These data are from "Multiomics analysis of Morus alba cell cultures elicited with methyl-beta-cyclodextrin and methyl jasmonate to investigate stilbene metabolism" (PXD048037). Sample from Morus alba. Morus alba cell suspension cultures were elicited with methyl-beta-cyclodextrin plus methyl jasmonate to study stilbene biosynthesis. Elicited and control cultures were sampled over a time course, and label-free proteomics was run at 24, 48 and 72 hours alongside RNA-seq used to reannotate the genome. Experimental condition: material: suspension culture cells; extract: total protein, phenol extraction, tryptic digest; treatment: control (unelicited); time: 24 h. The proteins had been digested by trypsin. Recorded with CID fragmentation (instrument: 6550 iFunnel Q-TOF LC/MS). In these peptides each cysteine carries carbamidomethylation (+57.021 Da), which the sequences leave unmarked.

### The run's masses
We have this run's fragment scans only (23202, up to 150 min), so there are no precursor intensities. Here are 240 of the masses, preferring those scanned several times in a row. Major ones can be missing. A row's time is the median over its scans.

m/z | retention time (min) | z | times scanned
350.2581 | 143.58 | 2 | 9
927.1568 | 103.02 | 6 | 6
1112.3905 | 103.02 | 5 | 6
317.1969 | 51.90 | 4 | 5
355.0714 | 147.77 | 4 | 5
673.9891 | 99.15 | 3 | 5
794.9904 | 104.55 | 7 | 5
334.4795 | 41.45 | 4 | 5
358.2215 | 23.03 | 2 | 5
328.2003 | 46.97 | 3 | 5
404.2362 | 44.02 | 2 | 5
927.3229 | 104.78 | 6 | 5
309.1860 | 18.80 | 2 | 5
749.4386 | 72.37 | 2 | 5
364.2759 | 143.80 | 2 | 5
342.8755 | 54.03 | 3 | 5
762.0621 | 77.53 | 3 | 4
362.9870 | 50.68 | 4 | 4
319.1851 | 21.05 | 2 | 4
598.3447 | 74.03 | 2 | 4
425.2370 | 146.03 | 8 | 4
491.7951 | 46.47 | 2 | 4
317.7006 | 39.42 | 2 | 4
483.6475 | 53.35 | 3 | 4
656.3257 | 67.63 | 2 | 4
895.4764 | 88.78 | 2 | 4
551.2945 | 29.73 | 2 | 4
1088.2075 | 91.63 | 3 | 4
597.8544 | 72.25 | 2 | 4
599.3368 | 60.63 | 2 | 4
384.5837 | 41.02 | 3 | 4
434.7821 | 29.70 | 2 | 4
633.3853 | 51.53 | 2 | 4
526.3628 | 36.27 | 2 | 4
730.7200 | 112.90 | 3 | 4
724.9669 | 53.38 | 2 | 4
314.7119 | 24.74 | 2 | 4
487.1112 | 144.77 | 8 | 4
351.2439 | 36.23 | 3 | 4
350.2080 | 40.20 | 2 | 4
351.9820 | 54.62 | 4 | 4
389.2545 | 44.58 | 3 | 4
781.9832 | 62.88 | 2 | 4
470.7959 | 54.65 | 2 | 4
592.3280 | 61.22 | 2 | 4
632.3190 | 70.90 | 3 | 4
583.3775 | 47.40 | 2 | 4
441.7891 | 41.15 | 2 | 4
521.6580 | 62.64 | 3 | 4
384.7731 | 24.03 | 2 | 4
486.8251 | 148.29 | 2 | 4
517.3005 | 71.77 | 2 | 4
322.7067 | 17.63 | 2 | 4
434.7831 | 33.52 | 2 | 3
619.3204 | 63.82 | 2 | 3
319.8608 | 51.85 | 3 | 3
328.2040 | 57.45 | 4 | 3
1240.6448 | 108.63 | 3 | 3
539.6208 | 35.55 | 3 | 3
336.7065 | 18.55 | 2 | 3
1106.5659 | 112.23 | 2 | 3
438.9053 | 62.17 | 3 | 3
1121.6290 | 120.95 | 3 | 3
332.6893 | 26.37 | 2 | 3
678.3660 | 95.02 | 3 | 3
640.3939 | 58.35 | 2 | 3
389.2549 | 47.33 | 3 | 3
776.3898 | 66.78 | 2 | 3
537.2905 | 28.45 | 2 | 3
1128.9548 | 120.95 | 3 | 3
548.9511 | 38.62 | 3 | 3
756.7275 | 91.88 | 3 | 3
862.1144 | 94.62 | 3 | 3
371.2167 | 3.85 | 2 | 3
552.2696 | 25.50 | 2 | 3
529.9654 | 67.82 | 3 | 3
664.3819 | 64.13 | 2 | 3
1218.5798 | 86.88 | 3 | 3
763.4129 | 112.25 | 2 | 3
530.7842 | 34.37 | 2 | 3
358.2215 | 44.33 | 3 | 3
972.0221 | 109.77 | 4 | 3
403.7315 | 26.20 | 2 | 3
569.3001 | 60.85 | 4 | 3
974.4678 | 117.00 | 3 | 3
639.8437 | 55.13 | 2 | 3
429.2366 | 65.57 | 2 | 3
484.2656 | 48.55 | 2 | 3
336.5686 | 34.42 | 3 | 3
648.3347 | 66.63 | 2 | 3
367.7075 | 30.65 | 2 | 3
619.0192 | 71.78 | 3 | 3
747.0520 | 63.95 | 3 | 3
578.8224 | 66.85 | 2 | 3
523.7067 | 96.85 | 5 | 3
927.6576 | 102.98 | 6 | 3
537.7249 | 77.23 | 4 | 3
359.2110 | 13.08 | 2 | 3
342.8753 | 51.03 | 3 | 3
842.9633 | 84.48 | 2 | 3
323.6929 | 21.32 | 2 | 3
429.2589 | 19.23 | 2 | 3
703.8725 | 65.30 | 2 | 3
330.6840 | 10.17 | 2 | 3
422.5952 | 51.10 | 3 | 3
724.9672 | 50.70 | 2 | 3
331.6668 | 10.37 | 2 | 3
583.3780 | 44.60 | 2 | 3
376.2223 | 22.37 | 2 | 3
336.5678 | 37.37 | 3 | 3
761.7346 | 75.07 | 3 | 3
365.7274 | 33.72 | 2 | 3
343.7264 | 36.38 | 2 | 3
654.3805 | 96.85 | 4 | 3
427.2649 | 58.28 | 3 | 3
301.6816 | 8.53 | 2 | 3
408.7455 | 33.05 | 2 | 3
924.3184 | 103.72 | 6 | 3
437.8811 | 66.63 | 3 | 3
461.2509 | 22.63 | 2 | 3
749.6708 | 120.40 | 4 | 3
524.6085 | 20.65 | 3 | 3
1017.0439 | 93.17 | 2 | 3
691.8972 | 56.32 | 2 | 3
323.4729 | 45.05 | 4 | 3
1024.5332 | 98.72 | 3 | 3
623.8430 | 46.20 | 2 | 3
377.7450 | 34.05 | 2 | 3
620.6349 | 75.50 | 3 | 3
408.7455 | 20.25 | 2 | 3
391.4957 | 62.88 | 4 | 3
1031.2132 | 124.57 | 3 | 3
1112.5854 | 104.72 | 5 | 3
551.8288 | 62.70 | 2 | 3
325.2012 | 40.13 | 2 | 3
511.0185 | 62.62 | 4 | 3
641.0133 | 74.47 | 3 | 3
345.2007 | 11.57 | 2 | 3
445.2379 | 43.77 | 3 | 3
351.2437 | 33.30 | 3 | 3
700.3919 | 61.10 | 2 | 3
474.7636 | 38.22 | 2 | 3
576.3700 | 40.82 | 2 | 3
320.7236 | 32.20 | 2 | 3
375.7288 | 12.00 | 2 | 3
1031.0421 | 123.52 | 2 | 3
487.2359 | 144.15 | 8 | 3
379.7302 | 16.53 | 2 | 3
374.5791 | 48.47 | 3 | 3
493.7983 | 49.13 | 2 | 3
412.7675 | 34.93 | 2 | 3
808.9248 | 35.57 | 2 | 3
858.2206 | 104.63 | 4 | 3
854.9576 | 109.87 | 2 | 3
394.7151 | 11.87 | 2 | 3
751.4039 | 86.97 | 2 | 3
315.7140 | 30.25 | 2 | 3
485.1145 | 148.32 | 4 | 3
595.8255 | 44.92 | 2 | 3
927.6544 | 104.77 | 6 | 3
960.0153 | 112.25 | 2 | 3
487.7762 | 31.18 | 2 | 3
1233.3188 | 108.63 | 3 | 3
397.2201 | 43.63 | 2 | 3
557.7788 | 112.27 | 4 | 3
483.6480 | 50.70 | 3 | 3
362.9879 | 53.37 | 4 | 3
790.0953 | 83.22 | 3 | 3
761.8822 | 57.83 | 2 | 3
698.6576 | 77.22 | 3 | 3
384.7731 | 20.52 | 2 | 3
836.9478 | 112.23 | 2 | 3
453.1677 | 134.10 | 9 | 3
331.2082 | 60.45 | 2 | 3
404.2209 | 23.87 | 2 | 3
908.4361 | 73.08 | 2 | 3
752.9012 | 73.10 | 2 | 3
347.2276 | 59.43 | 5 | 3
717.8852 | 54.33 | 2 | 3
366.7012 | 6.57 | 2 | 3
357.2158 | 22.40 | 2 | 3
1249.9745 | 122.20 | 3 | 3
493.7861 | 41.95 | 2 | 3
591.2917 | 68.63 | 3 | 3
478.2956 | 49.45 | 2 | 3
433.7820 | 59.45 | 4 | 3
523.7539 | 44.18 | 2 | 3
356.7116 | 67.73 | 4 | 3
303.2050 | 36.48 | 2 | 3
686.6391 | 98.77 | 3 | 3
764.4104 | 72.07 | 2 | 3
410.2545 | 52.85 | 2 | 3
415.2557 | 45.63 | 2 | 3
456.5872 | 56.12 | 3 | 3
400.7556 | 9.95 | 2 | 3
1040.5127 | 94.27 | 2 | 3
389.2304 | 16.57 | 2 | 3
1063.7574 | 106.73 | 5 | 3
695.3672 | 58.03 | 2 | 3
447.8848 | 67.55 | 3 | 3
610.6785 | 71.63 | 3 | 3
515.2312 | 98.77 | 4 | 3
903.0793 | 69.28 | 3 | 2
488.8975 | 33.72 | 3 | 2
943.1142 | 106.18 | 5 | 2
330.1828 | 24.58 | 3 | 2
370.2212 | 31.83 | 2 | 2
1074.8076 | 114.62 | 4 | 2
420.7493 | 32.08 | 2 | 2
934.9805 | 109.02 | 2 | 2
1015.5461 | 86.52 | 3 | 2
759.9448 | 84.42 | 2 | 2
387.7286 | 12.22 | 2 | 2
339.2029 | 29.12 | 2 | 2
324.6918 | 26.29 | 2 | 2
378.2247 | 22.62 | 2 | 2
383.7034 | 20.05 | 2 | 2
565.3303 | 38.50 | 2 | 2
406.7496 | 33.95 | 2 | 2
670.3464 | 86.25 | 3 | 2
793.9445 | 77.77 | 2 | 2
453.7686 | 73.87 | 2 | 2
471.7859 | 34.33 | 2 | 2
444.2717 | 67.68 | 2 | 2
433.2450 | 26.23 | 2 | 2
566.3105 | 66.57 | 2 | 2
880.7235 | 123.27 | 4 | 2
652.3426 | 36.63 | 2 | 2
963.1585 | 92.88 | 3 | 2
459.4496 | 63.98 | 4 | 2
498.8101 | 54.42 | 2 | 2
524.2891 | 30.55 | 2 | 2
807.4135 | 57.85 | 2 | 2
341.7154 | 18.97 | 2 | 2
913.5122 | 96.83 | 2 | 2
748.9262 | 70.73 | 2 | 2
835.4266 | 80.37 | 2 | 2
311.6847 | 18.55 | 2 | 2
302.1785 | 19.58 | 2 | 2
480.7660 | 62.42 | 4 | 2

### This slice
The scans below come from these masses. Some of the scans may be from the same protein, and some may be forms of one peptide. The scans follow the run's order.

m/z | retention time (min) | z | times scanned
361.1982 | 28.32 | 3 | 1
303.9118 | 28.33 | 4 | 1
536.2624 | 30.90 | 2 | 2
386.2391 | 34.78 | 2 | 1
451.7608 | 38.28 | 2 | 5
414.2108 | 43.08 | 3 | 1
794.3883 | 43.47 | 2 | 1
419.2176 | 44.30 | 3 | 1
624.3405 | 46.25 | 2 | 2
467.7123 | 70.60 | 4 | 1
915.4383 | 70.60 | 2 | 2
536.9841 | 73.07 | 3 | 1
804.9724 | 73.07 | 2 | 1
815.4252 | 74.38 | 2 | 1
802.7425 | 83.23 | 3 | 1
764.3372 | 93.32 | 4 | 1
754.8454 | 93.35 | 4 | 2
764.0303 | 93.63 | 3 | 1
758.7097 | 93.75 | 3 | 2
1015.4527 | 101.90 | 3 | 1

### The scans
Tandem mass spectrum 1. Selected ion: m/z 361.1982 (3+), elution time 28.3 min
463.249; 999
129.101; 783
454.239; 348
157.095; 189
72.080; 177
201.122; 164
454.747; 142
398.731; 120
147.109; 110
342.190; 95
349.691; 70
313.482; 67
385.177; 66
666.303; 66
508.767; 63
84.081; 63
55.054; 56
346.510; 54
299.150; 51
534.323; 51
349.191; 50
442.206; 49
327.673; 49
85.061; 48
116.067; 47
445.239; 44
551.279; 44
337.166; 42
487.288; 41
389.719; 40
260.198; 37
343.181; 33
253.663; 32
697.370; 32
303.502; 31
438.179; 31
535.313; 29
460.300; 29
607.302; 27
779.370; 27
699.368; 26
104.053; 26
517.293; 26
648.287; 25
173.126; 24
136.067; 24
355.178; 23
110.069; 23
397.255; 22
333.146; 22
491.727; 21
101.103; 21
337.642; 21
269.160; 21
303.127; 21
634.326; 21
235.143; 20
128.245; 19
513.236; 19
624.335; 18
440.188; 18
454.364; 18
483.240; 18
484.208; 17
Matches: {"GVEVYHHLK": "99%"}
Protein: phosphopyruvate hydratase (L484_003561, W9RDF9, Morus notabilis)
Marked peaks: 260.198 -> y(2)+, 397.255 -> y(3)+, 534.323 -> y(4)+, 697.370 -> y(5)+, 349.191 -> y(5)++, 398.731 -> y(6)++, 463.249 -> y(7)++, 342.190 -> y(8)+++, 157.095 -> b(2)+, 517.293 -> y(4)-NH3+, 454.239 -> y(7)-H2O++, 129.101 -> a(2)+, 72.080 -> V immonium, 84.081 -> K-NH3 immonium, 110.069 -> H immonium

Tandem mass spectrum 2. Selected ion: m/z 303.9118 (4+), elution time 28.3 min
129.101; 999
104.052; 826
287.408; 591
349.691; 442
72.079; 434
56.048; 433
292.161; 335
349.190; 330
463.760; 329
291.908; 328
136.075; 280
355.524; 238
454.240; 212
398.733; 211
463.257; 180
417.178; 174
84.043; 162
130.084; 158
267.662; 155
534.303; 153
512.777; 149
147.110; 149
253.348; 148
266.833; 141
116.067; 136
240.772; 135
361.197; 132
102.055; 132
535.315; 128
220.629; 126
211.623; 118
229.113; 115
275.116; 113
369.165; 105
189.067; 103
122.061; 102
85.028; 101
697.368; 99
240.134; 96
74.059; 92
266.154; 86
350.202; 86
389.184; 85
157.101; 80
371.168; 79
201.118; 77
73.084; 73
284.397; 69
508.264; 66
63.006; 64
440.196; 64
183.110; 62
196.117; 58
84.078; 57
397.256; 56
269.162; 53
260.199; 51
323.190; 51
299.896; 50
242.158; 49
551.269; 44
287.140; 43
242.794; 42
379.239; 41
Against scan 1, the neutral mass is about 131.05 Da heavier. Shared peaks include scan 1's y(2)+, y(3)+, y(5)+, y(5)++, y(6)++ and y(7)++.
Matches: {"MGVEVYHHLK": "99%"}
Protein: phosphopyruvate hydratase (L484_003561, W9RDF9, Morus notabilis)
Marked peaks: 147.110 -> y(1)+, 74.059 -> y(1)++, 260.199 -> y(2)+, 397.256 -> y(3)+, 267.662 -> y(4)++, 697.368 -> y(5)+, 349.190 -> y(5)++, 398.733 -> y(6)++, 266.154 -> y(6)+++, 463.257 -> y(7)++, 512.777 -> y(8)++, 361.197 -> y(9)+++, 189.067 -> b(2)+, 417.178 -> b(4)+, 129.101 -> y(1)-H2O+, 130.084 -> y(1)-NH3+, 454.240 -> y(7)-H2O++, 389.184 -> a(4)+, 551.269 -> int. YHHL, 72.079 -> V immonium, 84.043 -> E-H2O immonium, 102.055 -> E immonium, 104.052 -> M immonium, 136.075 -> Y immonium, 73.084 -> V immonium isotope

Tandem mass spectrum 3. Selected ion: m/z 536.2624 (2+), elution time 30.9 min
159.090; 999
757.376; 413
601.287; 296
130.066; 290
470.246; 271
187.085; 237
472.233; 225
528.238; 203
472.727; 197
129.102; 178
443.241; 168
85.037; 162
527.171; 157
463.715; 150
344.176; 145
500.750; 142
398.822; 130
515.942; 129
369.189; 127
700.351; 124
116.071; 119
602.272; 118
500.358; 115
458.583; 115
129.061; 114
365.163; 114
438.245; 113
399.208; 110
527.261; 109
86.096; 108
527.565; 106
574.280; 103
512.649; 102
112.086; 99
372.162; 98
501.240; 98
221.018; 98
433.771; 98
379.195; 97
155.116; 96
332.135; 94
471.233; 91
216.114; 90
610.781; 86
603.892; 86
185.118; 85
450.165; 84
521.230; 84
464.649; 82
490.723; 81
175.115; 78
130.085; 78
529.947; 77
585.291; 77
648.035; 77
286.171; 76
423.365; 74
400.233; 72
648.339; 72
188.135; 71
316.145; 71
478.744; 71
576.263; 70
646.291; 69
Matches: {"AGWGVMASHR": "99%"}
Protein: phosphopyruvate hydratase (L484_003561, W9RDF9, Morus notabilis)
Marked peaks: 399.208 -> y(3)+, 470.246 -> y(4)+, 601.287 -> y(5)+, 700.351 -> y(6)+, 757.376 -> y(7)+, 379.195 -> y(7)++, 472.233 -> y(8)++, 500.750 -> y(9)++, 372.162 -> b(4)+, 471.233 -> b(5)+, 602.272 -> b(6)+, 463.715 -> y(8)-NH3++, 443.241 -> a(5)+, 574.280 -> a(6)+, 527.261 -> precursor-H2O++, 112.086 -> R-NH3 immonium, 159.090 -> W immonium

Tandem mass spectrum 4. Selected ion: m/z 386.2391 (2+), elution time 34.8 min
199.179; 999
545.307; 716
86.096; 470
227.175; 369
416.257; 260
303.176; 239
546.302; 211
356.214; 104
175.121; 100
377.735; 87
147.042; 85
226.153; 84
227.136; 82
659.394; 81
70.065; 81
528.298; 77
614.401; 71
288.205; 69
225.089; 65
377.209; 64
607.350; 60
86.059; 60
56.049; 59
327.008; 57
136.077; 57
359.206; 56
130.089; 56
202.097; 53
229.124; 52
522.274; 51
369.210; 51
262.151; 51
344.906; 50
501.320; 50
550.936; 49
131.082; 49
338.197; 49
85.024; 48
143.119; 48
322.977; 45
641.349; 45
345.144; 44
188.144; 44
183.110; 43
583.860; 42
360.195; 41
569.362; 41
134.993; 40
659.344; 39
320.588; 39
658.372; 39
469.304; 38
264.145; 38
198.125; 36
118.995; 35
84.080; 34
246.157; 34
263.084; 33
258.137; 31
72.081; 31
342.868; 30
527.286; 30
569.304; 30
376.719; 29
Matches: {"LIEIGAR": "95%"}
Protein: pyruvate decarboxylase (L484_006154, W9S7M4, Morus notabilis)
Marked peaks: 175.121 -> y(1)+, 246.157 -> y(2)+, 303.176 -> y(3)+, 416.257 -> y(4)+, 545.307 -> y(5)+, 227.175 -> b(2)+, 356.214 -> b(3)+, 469.304 -> b(4)+, 527.286 -> y(5)-H2O+, 264.145 -> y(5)-H2O++, 199.179 -> a(2)+, 86.096 -> L/I immonium

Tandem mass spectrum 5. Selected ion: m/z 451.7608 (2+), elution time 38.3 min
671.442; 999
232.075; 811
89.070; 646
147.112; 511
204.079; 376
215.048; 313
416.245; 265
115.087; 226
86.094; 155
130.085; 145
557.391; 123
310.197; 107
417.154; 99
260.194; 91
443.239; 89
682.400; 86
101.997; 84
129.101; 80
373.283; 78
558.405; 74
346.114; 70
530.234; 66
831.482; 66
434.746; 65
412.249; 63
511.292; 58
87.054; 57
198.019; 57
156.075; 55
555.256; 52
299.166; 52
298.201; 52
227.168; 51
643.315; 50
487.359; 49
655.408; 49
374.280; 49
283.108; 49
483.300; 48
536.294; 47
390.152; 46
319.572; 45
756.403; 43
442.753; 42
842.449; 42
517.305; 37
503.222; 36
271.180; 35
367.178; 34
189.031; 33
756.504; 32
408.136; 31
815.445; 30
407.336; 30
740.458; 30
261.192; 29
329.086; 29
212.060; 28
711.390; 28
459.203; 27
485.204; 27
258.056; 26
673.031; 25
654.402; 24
Matches: {"ACNALLLK": "99%"}
Protein: phosphopyruvate hydratase (L484_003561, W9RDF9, Morus notabilis)
Marked peaks: 147.112 -> y(1)+, 260.194 -> y(2)+, 373.283 -> y(3)+, 671.442 -> y(6)+, 831.482 -> y(7)+, 416.245 -> y(7)++, 232.075 -> b(2)+, 346.114 -> b(3)+, 417.154 -> b(4)+, 530.234 -> b(5)+, 643.315 -> b(6)+, 756.403 -> b(7)+, 129.101 -> y(1)-H2O+, 130.085 -> y(1)-NH3+, 329.086 -> b(3)-NH3+, 204.079 -> a(2)+, 442.753 -> precursor-H2O++, 443.239 -> precursor-NH3++, 459.203 -> int. CNAL, 86.094 -> L/I immonium, 87.054 -> N immonium

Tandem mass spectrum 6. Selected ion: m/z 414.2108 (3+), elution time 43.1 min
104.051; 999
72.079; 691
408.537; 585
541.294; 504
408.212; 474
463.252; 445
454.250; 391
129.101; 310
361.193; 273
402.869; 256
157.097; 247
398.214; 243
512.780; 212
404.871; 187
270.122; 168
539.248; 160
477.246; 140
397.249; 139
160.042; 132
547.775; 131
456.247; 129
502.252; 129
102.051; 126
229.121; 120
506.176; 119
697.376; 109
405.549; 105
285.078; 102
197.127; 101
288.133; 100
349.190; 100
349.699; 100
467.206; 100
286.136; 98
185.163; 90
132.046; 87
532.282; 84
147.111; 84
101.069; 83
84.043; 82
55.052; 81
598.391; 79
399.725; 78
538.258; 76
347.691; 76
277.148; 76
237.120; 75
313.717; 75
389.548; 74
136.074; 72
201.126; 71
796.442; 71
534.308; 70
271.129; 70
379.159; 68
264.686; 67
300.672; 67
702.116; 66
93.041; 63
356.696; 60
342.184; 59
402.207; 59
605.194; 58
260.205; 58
Compared with scan 2, the neutral mass is about 27.99 Da heavier. Shared peaks include that scan's y(1)+, y(3)+, y(5)+, y(5)++, y(7)++, y(8)++ and y(9)+++.
Matches: {"(fo)-MGVEVYHHLK": "90%"}
Protein: phosphopyruvate hydratase (L484_003561, W9RDF9, Morus notabilis)
Marked peaks: 147.111 -> y(1)+, 397.249 -> y(3)+, 534.308 -> y(4)+, 697.376 -> y(5)+, 349.190 -> y(5)++, 796.442 -> y(6)+, 463.252 -> y(7)++, 512.780 -> y(8)++, 541.294 -> y(9)++, 361.193 -> y(9)+++, 160.042 -> b(1)+, 129.101 -> y(1)-H2O+, 454.250 -> y(7)-H2O++, 532.282 -> y(9)-H2O++, 132.046 -> a(1)+, 288.133 -> a(3)+, 408.212 -> precursor-H2O+++, 408.537 -> precursor-NH3+++, 157.097 -> int. GV, 286.136 -> int. GVE, 72.079 -> V immonium, 84.043 -> E-H2O immonium, 104.051 -> M immonium, 136.074 -> Y immonium

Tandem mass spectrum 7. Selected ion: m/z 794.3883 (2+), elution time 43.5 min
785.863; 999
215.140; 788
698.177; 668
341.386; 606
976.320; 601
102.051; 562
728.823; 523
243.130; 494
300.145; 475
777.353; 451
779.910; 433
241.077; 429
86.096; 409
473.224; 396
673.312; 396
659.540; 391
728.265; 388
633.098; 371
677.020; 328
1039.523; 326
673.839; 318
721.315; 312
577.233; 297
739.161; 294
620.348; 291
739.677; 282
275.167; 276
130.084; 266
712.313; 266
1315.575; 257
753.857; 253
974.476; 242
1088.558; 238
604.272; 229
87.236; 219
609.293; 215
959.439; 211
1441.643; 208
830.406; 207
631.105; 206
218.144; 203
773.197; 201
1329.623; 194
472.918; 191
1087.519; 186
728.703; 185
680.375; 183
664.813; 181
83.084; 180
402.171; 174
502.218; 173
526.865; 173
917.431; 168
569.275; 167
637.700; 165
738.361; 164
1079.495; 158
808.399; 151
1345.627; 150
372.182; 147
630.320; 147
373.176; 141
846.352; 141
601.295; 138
Matches: {"IEEELGSEAVYAGAK and a sodium ion in place of a proton (+21.982 Da), position not fixed by the fragments": "90%"}
Protein: phosphopyruvate hydratase (L484_003561, W9RDF9, Morus notabilis)
Marked peaks: 275.167 -> y(3)+, 830.406 -> y(8)+, 917.431 -> y(9)+, 1087.519 -> y(11)+, 1345.627 -> y(13)+, 673.312 -> y(13)++, 243.130 -> b(2)+, 372.182 -> b(3)+, 1079.495 -> b(10)+, 1441.643 -> b(14)+, 130.084 -> y(1)-NH3+, 664.813 -> y(13)-NH3++, 728.823 -> y(14)-H2O++, 215.140 -> a(2)+, 785.863 -> precursor-NH3++, 86.096 -> L/I immonium

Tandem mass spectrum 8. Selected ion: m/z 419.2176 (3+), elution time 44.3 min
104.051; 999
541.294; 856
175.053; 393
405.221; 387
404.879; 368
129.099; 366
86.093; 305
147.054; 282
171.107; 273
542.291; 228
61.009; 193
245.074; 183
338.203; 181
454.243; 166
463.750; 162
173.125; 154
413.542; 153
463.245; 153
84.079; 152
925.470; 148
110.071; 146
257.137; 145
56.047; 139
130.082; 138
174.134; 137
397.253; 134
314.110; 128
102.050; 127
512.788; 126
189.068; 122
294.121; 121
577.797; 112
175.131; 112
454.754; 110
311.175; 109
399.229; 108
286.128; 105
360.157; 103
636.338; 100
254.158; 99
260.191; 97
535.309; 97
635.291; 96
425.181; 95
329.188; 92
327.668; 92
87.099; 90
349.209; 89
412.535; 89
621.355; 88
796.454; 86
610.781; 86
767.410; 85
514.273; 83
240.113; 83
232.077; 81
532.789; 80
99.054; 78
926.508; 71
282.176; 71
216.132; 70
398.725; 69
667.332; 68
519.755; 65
Compared with scan 2, the neutral mass is about 43.01 Da heavier. The peaks in common include that scan's y(3)+, y(6)++, y(7)++ and y(8)++. Moved by the same mass: scan 2's b(2)+ to 232.077.
Matches: {"(carb)-MGVEVYHHLK": "90%"}
Protein: phosphopyruvate hydratase (L484_003561, W9RDF9, Morus notabilis)
Marked peaks: 397.253 -> y(3)+, 796.454 -> y(6)+, 398.725 -> y(6)++, 463.245 -> y(7)++, 512.788 -> y(8)++, 541.294 -> y(9)++, 175.053 -> b(1)+, 232.077 -> b(2)+, 454.243 -> y(7)-H2O++, 532.789 -> y(9)-NH3++, 413.542 -> precursor-NH3+++, 84.079 -> K-NH3 immonium, 104.051 -> M immonium, 110.071 -> H immonium, 463.750 -> y(7)++ isotope

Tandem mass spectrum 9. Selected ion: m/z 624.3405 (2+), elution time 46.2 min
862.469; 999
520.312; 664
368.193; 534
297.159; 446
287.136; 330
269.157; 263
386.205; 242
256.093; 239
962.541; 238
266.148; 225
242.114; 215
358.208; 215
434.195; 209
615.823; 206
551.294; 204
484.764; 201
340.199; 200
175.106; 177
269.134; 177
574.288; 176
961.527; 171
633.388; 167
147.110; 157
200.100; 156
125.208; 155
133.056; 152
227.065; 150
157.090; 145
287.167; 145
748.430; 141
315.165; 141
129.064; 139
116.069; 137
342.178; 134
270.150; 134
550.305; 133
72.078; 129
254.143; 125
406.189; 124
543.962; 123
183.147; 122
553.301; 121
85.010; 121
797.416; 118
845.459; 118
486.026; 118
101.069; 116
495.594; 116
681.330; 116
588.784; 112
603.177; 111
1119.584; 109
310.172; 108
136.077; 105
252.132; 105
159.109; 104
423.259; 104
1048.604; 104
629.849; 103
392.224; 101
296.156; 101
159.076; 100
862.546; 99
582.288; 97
Matches: {"AGASVNN(deam)IPLYK": "85%", "AGASVN(deam)NIPLYK": "15%"}
The site of the modification is ambiguous.
Protein: phosphopyruvate hydratase (L484_003561, W9RDF9, Morus notabilis)
Marked peaks (first sequence): 147.110 -> y(1)+, 310.172 -> y(2)+, 423.259 -> y(3)+, 520.312 -> y(4)+, 633.388 -> y(5)+, 748.430 -> y(6)+, 862.469 -> y(7)+, 961.527 -> y(8)+, 1119.584 -> y(10)+, 129.064 -> b(2)+, 200.100 -> b(3)+, 287.136 -> b(4)+, 386.205 -> b(5)+, 551.294 -> y(10)-H2O++, 368.193 -> b(5)-H2O+, 101.069 -> a(2)+, 358.208 -> a(5)+, 615.823 -> precursor-NH3++, 159.076 -> int. AS, 315.165 -> int. GASV, 72.078 -> V immonium, 136.077 -> Y immonium

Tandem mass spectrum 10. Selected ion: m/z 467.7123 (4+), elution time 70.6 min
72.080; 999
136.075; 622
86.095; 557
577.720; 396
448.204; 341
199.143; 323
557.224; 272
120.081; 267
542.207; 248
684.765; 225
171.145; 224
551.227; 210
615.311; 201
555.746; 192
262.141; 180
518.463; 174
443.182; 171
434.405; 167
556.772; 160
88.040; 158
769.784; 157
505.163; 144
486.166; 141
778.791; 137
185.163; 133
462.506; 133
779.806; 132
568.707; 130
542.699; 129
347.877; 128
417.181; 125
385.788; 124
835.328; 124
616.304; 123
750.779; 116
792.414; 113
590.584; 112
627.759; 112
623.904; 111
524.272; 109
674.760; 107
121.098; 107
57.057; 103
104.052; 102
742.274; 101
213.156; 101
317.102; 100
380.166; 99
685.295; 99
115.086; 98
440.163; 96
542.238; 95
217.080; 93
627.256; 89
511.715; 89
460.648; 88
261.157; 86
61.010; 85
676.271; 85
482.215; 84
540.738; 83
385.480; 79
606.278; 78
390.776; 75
Matches: {"VVIGMDVAASEFYGEDK, carrying a potassium ion in place of a proton (+37.956 Da) at an undetermined site": "90%"}
Protein: phosphopyruvate hydratase (L484_003561, W9RDF9, Morus notabilis)
Marked peaks: 262.141 -> y(2)+, 448.204 -> y(4)+, 542.207 -> y(9)++, 577.720 -> y(10)++, 627.256 -> y(11)++, 684.765 -> y(12)++, 778.791 -> y(14)++, 835.328 -> y(15)++, 199.143 -> b(2)+, 615.311 -> b(6)+, 568.707 -> y(10)-H2O++, 676.271 -> y(12)-NH3++, 769.784 -> y(14)-H2O++, 171.145 -> a(2)+, 185.163 -> int. VI-CO, 213.156 -> int. VI, 417.181 -> int. IGMD, 72.080 -> V immonium, 86.095 -> L/I immonium, 104.052 -> M immonium, 120.081 -> F immonium, 136.075 -> Y immonium, 627.759 -> y(11)++ isotope

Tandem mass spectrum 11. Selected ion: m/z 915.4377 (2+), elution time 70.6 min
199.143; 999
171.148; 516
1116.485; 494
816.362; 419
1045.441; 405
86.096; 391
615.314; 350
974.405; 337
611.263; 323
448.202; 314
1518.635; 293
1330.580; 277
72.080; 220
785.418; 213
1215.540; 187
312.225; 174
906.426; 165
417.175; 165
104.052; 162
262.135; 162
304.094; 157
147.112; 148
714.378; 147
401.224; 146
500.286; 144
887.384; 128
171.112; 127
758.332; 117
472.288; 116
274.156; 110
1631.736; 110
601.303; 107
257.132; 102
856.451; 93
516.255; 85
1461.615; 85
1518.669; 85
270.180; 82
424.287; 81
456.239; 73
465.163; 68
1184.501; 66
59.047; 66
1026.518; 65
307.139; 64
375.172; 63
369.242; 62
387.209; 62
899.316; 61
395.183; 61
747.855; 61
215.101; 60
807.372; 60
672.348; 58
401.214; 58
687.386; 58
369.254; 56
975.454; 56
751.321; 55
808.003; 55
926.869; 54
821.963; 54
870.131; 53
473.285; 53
Against scan 10, this peptide measures about 37.96 Da lighter. Shared peaks include scan 10's b(2)+, b(6)+, y(2)+ and y(4)+. Shifted by that mass, divided by the ion's charge: scan 10's y(15)++ to 816.362.
Matches: {"VVIGMDVAASEFYGEDK": "99%"}
Protein: phosphopyruvate hydratase (L484_003561, W9RDF9, Morus notabilis)
Marked peaks: 147.112 -> y(1)+, 262.135 -> y(2)+, 448.202 -> y(4)+, 611.263 -> y(5)+, 758.332 -> y(6)+, 887.384 -> y(7)+, 974.405 -> y(8)+, 1045.441 -> y(9)+, 1116.485 -> y(10)+, 1215.540 -> y(11)+, 1330.580 -> y(12)+, 1461.615 -> y(13)+, 1518.635 -> y(14)+, 1631.736 -> y(15)+, 816.362 -> y(15)++, 199.143 -> b(2)+, 312.225 -> b(3)+, 369.254 -> b(4)+, 500.286 -> b(5)+, 615.314 -> b(6)+, 714.378 -> b(7)+, 785.418 -> b(8)+, 856.451 -> b(9)+, 171.148 -> a(2)+, 906.426 -> precursor-H2O++, 171.112 -> int. IG, 215.101 -> int. DV, 270.180 -> int. VIG, 304.094 -> int. GMD, 417.175 -> int. IGMD, 72.080 -> V immonium, 86.096 -> L/I immonium, 104.052 -> M immonium

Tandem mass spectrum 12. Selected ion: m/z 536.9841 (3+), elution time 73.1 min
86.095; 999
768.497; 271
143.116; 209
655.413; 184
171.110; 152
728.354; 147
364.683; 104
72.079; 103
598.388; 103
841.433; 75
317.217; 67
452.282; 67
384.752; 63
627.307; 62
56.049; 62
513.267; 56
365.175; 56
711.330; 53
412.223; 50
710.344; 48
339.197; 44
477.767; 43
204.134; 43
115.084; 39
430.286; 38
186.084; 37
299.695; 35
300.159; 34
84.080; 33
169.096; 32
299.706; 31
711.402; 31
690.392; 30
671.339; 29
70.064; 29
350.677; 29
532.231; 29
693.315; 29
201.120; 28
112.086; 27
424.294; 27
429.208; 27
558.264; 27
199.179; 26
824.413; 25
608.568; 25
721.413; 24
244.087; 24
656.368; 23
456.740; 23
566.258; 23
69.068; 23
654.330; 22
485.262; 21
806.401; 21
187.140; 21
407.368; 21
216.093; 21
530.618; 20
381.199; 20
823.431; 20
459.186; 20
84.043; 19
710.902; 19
Matches: {"AVENVNTIIGPALIGK": "99%"}
Protein: phosphopyruvate hydratase (L484_003561, W9RDF9, Morus notabilis)
Marked peaks: 204.134 -> y(2)+, 317.217 -> y(3)+, 598.388 -> y(6)+, 299.695 -> y(6)++, 655.413 -> y(7)+, 768.497 -> y(8)+, 384.752 -> y(8)++, 171.110 -> b(2)+, 300.159 -> b(3)+, 513.267 -> b(5)+, 627.307 -> b(6)+, 728.354 -> b(7)+, 841.433 -> b(8)+, 710.902 -> y(14)-H2O++, 711.402 -> y(14)-NH3++, 710.344 -> b(7)-H2O+, 711.330 -> b(7)-NH3+, 823.431 -> b(8)-H2O+, 824.413 -> b(8)-NH3+, 143.116 -> a(2)+, 169.096 -> int. PA, 429.208 -> int. NVNT, 452.282 -> int. PALIG, 70.064 -> P immonium, 72.079 -> V immonium, 84.043 -> E-H2O immonium, 84.080 -> K-NH3 immonium, 86.095 -> L/I immonium

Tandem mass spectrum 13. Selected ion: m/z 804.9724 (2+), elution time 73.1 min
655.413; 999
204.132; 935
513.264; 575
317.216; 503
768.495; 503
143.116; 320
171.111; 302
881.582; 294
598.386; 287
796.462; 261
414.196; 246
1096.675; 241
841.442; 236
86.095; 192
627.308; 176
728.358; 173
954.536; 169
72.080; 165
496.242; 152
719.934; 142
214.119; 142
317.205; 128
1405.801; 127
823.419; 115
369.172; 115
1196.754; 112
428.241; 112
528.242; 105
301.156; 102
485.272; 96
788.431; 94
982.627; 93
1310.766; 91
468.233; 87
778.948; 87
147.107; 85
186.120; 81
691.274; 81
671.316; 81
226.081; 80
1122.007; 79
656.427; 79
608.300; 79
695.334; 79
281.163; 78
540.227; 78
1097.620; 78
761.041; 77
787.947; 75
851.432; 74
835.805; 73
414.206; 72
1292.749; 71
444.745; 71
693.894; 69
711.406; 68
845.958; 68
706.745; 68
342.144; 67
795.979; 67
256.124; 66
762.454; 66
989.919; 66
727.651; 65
Same neutral mass as scan 12, at another charge and at about the same time. Recurring here: that scan's b(6)+, b(7)+, b(8)+, y(2)+, y(3)+, y(6)+, y(7)+ and y(8)+.
Matches: {"AVENVNTIIGPALIGK": "99%"}
Protein: phosphopyruvate hydratase (L484_003561, W9RDF9, Morus notabilis)
Marked peaks: 204.132 -> y(2)+, 317.216 -> y(3)+, 598.386 -> y(6)+, 655.413 -> y(7)+, 768.495 -> y(8)+, 881.582 -> y(9)+, 982.627 -> y(10)+, 1096.675 -> y(11)+, 171.111 -> b(2)+, 414.196 -> b(4)+, 513.264 -> b(5)+, 627.308 -> b(6)+, 728.358 -> b(7)+, 841.442 -> b(8)+, 954.536 -> b(9)+, 1405.801 -> b(14)+, 1292.749 -> y(13)-NH3+, 711.406 -> y(14)-NH3++, 496.242 -> b(5)-NH3+, 823.419 -> b(8)-H2O+, 143.116 -> a(2)+, 485.272 -> a(5)+, 795.979 -> precursor-H2O++, 796.462 -> precursor-NH3++, 214.119 -> int. NV, 72.080 -> V immonium, 86.095 -> L/I immonium

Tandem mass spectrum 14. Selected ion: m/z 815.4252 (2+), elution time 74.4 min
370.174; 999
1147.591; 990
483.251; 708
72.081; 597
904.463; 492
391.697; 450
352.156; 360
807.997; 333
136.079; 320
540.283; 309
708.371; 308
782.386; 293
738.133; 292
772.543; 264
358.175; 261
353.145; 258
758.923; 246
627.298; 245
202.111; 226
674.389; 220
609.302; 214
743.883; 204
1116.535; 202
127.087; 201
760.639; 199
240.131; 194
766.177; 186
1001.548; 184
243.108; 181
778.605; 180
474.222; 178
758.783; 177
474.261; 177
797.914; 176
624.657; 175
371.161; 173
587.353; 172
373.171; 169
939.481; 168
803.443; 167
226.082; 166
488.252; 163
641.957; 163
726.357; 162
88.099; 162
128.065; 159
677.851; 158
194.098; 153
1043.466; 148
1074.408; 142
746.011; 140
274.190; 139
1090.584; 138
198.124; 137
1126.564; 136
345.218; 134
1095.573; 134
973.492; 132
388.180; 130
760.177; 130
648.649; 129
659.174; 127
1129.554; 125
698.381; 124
Matches: {"(fo)-VNQIGSVTESIEAVR": "90%"}
Protein: phosphopyruvate hydratase (L484_003561, W9RDF9, Morus notabilis)
Marked peaks: 274.190 -> y(2)+, 345.218 -> y(3)+, 474.261 -> y(4)+, 587.353 -> y(5)+, 674.389 -> y(6)+, 904.463 -> y(8)+, 1090.584 -> y(10)+, 1147.591 -> y(11)+, 370.174 -> b(3)+, 483.251 -> b(4)+, 540.283 -> b(5)+, 627.298 -> b(6)+, 352.156 -> b(3)-H2O+, 353.145 -> b(3)-NH3+, 609.302 -> b(6)-H2O+, 708.371 -> b(7)-H2O+, 243.108 -> int. NQ, 72.081 -> V immonium

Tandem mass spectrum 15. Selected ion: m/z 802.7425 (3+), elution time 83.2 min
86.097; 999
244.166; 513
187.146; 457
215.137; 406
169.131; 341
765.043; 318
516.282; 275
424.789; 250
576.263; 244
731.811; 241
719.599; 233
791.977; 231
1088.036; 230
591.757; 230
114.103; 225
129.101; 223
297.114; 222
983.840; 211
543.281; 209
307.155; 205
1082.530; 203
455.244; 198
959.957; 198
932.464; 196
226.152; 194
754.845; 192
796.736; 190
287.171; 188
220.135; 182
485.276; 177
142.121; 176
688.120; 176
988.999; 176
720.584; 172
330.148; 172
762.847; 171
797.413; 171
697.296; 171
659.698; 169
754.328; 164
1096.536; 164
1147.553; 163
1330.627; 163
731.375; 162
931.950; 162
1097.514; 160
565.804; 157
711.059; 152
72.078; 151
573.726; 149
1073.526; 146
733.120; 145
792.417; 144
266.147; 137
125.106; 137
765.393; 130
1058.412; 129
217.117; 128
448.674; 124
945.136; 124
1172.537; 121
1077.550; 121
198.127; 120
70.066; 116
Matches: no confident match

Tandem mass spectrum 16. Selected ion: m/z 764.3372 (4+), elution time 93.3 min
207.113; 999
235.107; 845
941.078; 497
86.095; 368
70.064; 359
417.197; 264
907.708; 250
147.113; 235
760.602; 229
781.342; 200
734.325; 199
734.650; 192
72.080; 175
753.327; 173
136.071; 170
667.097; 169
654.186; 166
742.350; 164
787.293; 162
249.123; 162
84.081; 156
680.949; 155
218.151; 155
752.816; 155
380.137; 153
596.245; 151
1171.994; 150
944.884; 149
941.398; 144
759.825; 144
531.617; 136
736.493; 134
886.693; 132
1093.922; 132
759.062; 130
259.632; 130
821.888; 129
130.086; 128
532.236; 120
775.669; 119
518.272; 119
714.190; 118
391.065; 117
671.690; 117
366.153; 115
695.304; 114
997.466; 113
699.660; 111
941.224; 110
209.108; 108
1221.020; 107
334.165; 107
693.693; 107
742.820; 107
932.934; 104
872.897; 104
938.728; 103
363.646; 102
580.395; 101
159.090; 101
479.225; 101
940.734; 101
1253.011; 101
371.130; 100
Matches: {"SFVSEYPIVSIEDPFDQDDWEHYAK with a potassium ion in place of a proton (+37.956 Da) (unlocalised)": "40%", "another sequence or form": "60%"}
Protein: phosphopyruvate hydratase (L484_003561, W9RDF9, Morus notabilis), if the peptide is right
Marked peaks: 147.113 -> y(1)+, 218.151 -> y(2)+, 518.272 -> y(4)+, 417.197 -> y(6)++, 532.236 -> y(8)++, 596.245 -> y(9)++, 781.342 -> y(19)+++, 1253.011 -> y(20)++, 907.708 -> y(22)+++, 940.734 -> y(23)+++, 235.107 -> b(2)+, 130.086 -> y(1)-NH3+, 695.304 -> b(6)-H2O+, 207.113 -> a(2)+, 759.825 -> precursor-H2O++++, 70.064 -> P immonium, 72.080 -> V immonium, 84.081 -> K-NH3 immonium, 86.095 -> L/I immonium, 159.090 -> W immonium

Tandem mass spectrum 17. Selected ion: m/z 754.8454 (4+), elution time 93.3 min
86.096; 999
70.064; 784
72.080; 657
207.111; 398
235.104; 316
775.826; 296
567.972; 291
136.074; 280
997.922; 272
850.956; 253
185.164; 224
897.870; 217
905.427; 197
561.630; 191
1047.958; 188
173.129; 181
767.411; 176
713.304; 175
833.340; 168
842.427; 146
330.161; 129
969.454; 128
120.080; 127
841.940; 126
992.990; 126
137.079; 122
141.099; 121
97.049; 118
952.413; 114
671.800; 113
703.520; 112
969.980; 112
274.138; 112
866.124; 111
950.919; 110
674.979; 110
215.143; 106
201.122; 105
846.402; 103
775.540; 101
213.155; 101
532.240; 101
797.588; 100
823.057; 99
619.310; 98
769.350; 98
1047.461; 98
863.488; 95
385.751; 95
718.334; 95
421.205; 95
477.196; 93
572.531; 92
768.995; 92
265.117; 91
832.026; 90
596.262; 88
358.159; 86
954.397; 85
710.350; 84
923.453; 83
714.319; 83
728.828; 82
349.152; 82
Matches: {"SFVSEYPIVSIEDPFDQDDWEHYAK": "90%"}
Protein: phosphopyruvate hydratase (L484_003561, W9RDF9, Morus notabilis)
Marked peaks: 596.262 -> y(9)++, 775.826 -> y(12)++, 833.340 -> y(13)++, 897.870 -> y(14)++, 954.397 -> y(15)++, 997.922 -> y(16)++, 1047.461 -> y(17)++, 823.057 -> y(20)+++, 235.104 -> b(2)+, 421.205 -> b(4)+, 713.304 -> b(6)+, 923.453 -> b(8)+, 201.122 -> y(2)-NH3+, 532.240 -> b(5)-H2O+, 905.427 -> b(8)-H2O+, 207.111 -> a(2)+, 358.159 -> int. IED, 477.196 -> int. SEYP, 70.064 -> P immonium, 72.080 -> V immonium, 86.096 -> L/I immonium, 120.080 -> F immonium, 136.074 -> Y immonium, 1047.958 -> y(17)++ isotope

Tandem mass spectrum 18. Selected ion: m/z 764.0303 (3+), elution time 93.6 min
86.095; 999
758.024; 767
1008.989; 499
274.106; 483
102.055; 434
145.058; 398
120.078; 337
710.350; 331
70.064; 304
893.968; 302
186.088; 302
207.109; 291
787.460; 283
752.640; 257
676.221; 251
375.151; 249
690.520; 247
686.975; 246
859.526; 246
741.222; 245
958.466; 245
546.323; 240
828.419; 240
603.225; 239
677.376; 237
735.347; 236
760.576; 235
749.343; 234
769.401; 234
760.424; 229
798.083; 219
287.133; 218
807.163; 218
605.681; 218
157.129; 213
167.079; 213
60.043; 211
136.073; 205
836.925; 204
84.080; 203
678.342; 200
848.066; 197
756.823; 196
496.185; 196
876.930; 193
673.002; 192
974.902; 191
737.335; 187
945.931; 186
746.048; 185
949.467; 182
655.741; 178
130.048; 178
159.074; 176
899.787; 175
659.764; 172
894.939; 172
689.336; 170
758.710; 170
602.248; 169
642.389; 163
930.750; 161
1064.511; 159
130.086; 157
Matches: not identified

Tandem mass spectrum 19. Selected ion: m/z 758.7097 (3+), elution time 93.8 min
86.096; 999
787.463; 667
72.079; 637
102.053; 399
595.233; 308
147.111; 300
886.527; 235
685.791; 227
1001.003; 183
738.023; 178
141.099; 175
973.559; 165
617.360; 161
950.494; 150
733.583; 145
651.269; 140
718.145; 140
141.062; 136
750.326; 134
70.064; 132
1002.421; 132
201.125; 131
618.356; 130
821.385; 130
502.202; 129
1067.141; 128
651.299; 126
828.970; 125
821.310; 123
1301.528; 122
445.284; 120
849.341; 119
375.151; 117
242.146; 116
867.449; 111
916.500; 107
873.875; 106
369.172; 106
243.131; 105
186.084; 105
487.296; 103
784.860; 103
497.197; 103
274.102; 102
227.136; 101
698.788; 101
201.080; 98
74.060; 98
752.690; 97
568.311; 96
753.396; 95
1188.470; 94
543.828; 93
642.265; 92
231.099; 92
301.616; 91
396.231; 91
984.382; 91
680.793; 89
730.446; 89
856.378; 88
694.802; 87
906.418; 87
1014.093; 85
Matches: {"SGETEDTFIADLSVGLATGQIK, carrying a sodium ion in place of a proton (+21.982 Da) at an undetermined site": "90%"}
Protein: phosphopyruvate hydratase (L484_003561, W9RDF9, Morus notabilis)
Marked peaks: 147.111 -> y(1)+, 74.060 -> y(1)++, 445.284 -> y(4)+, 617.360 -> y(6)+, 730.446 -> y(7)+, 787.463 -> y(8)+, 886.527 -> y(9)+, 973.559 -> y(10)+, 487.296 -> y(10)++, 543.828 -> y(11)++, 950.494 -> y(18)++, 1001.003 -> y(19)++, 274.102 -> b(3)+, 375.151 -> b(4)+, 1002.421 -> b(9)+, 1188.470 -> b(11)+, 1301.528 -> b(12)+, 984.382 -> b(9)-H2O+, 752.690 -> precursor-H2O+++, 201.125 -> int. LS, 231.099 -> int. ET, 72.079 -> V immonium, 86.096 -> L/I immonium

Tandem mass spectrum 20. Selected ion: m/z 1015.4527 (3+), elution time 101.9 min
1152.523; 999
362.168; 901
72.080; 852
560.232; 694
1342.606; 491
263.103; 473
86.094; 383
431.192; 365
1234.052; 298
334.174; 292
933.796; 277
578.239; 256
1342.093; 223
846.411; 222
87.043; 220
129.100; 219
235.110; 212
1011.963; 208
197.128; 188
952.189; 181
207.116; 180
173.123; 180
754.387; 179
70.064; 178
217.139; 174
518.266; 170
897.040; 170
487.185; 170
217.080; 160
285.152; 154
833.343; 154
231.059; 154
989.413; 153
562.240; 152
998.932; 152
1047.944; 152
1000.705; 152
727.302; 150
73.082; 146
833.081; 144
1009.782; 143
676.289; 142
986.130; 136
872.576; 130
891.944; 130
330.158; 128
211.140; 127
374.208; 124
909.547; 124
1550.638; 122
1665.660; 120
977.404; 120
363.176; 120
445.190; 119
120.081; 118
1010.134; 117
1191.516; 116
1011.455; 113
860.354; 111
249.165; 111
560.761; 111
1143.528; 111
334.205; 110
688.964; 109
Matches: {"(fo)-SFVSEYPIVSIEDPFDQDDWEHYAK": "20%", "S(fo)FVSEYPIVSIEDPFDQDDWEHYAK": "15%", "another sequence or form": "65%"}
The site of the modification is ambiguous.
Protein: phosphopyruvate hydratase (L484_003561, W9RDF9, Morus notabilis), if the peptide is right
Marked peaks (first sequence): 518.266 -> y(4)+, 1191.516 -> y(9)+, 727.302 -> y(11)++, 1550.638 -> y(12)+, 1665.660 -> y(13)+, 833.343 -> y(13)++, 1152.523 -> y(19)++, 1234.052 -> y(20)++, 1342.093 -> y(22)++, 263.103 -> b(2)+, 362.168 -> b(3)+, 578.239 -> b(5)+, 129.100 -> y(1)-H2O+, 989.413 -> y(16)-NH3++, 1143.528 -> y(19)-H2O++, 431.192 -> b(4)-H2O+, 560.232 -> b(5)-H2O+, 235.110 -> a(2)+, 334.174 -> a(3)+, 1009.782 -> precursor-NH3+++, 217.080 -> int. SE, 231.059 -> int. DD, 374.208 -> int. YPI, 445.190 -> int. SIED, 70.064 -> P immonium, 72.080 -> V immonium, 86.094 -> L/I immonium, 120.081 -> F immonium, 1342.606 -> y(22)++ isotope

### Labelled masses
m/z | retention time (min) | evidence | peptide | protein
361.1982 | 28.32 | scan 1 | GVEVYHHLK | phosphopyruvate hydratase (W9RDF9)
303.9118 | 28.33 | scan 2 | MGVEVYHHLK | phosphopyruvate hydratase (W9RDF9)
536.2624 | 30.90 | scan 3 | AGWGVMASHR | phosphopyruvate hydratase (W9RDF9)
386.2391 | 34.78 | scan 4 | LIEIGAR | pyruvate decarboxylase (W9S7M4)
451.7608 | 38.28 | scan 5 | ACNALLLK | phosphopyruvate hydratase (W9RDF9)
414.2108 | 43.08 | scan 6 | (fo)-MGVEVYHHLK | phosphopyruvate hydratase (W9RDF9)
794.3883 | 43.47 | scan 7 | IEEELGSEAVYAGAK, carrying a sodium ion in place of a proton (+21.982 Da) at an undetermined site | phosphopyruvate hydratase (W9RDF9)
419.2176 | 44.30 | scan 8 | (carb)-MGVEVYHHLK | phosphopyruvate hydratase (W9RDF9)
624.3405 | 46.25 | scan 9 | AGASVNN(deam)IPLYK (site uncertain) | phosphopyruvate hydratase (W9RDF9)
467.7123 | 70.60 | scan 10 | VVIGMDVAASEFYGEDK with a potassium ion in place of a proton (+37.956 Da); the site is not settled | phosphopyruvate hydratase (W9RDF9)
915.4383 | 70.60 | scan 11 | VVIGMDVAASEFYGEDK | phosphopyruvate hydratase (W9RDF9)
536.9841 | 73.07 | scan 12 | AVENVNTIIGPALIGK | phosphopyruvate hydratase (W9RDF9)
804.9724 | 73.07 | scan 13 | AVENVNTIIGPALIGK | phosphopyruvate hydratase (W9RDF9)
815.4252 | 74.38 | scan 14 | (fo)-VNQIGSVTESIEAVR | phosphopyruvate hydratase (W9RDF9)
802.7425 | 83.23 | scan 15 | not assigned | -
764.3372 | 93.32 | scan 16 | SFVSEYPIVSIEDPFDQDDWEHYAK plus a potassium ion in place of a proton (+37.956 Da), site not determined (only a guess) | phosphopyruvate hydratase (W9RDF9), if the peptide is right
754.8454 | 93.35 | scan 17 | SFVSEYPIVSIEDPFDQDDWEHYAK | phosphopyruvate hydratase (W9RDF9)
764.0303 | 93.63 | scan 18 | not assigned | -
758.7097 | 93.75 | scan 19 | SGETEDTFIADLSVGLATGQIK, carrying a sodium ion in place of a proton (+21.982 Da) at an undetermined site | phosphopyruvate hydratase (W9RDF9)
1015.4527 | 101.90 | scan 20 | (fo)-SFVSEYPIVSIEDPFDQDDWEHYAK (only a guess) | phosphopyruvate hydratase (W9RDF9), if the peptide is right

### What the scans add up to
- Scans 1, 2, 3, 5, 6, 7, 8, 9, 10, 11, 12, 13, 14, 17 and 19: 11 peptides of phosphopyruvate hydratase (L484_003561, W9RDF9, Morus notabilis). These scans cover residues 66-81, 126-137, 189-198, 245-261, 289-313, 345-367, 372-403 and 422-436 of its 444 residues. Scans 16 and 20 may belong here too.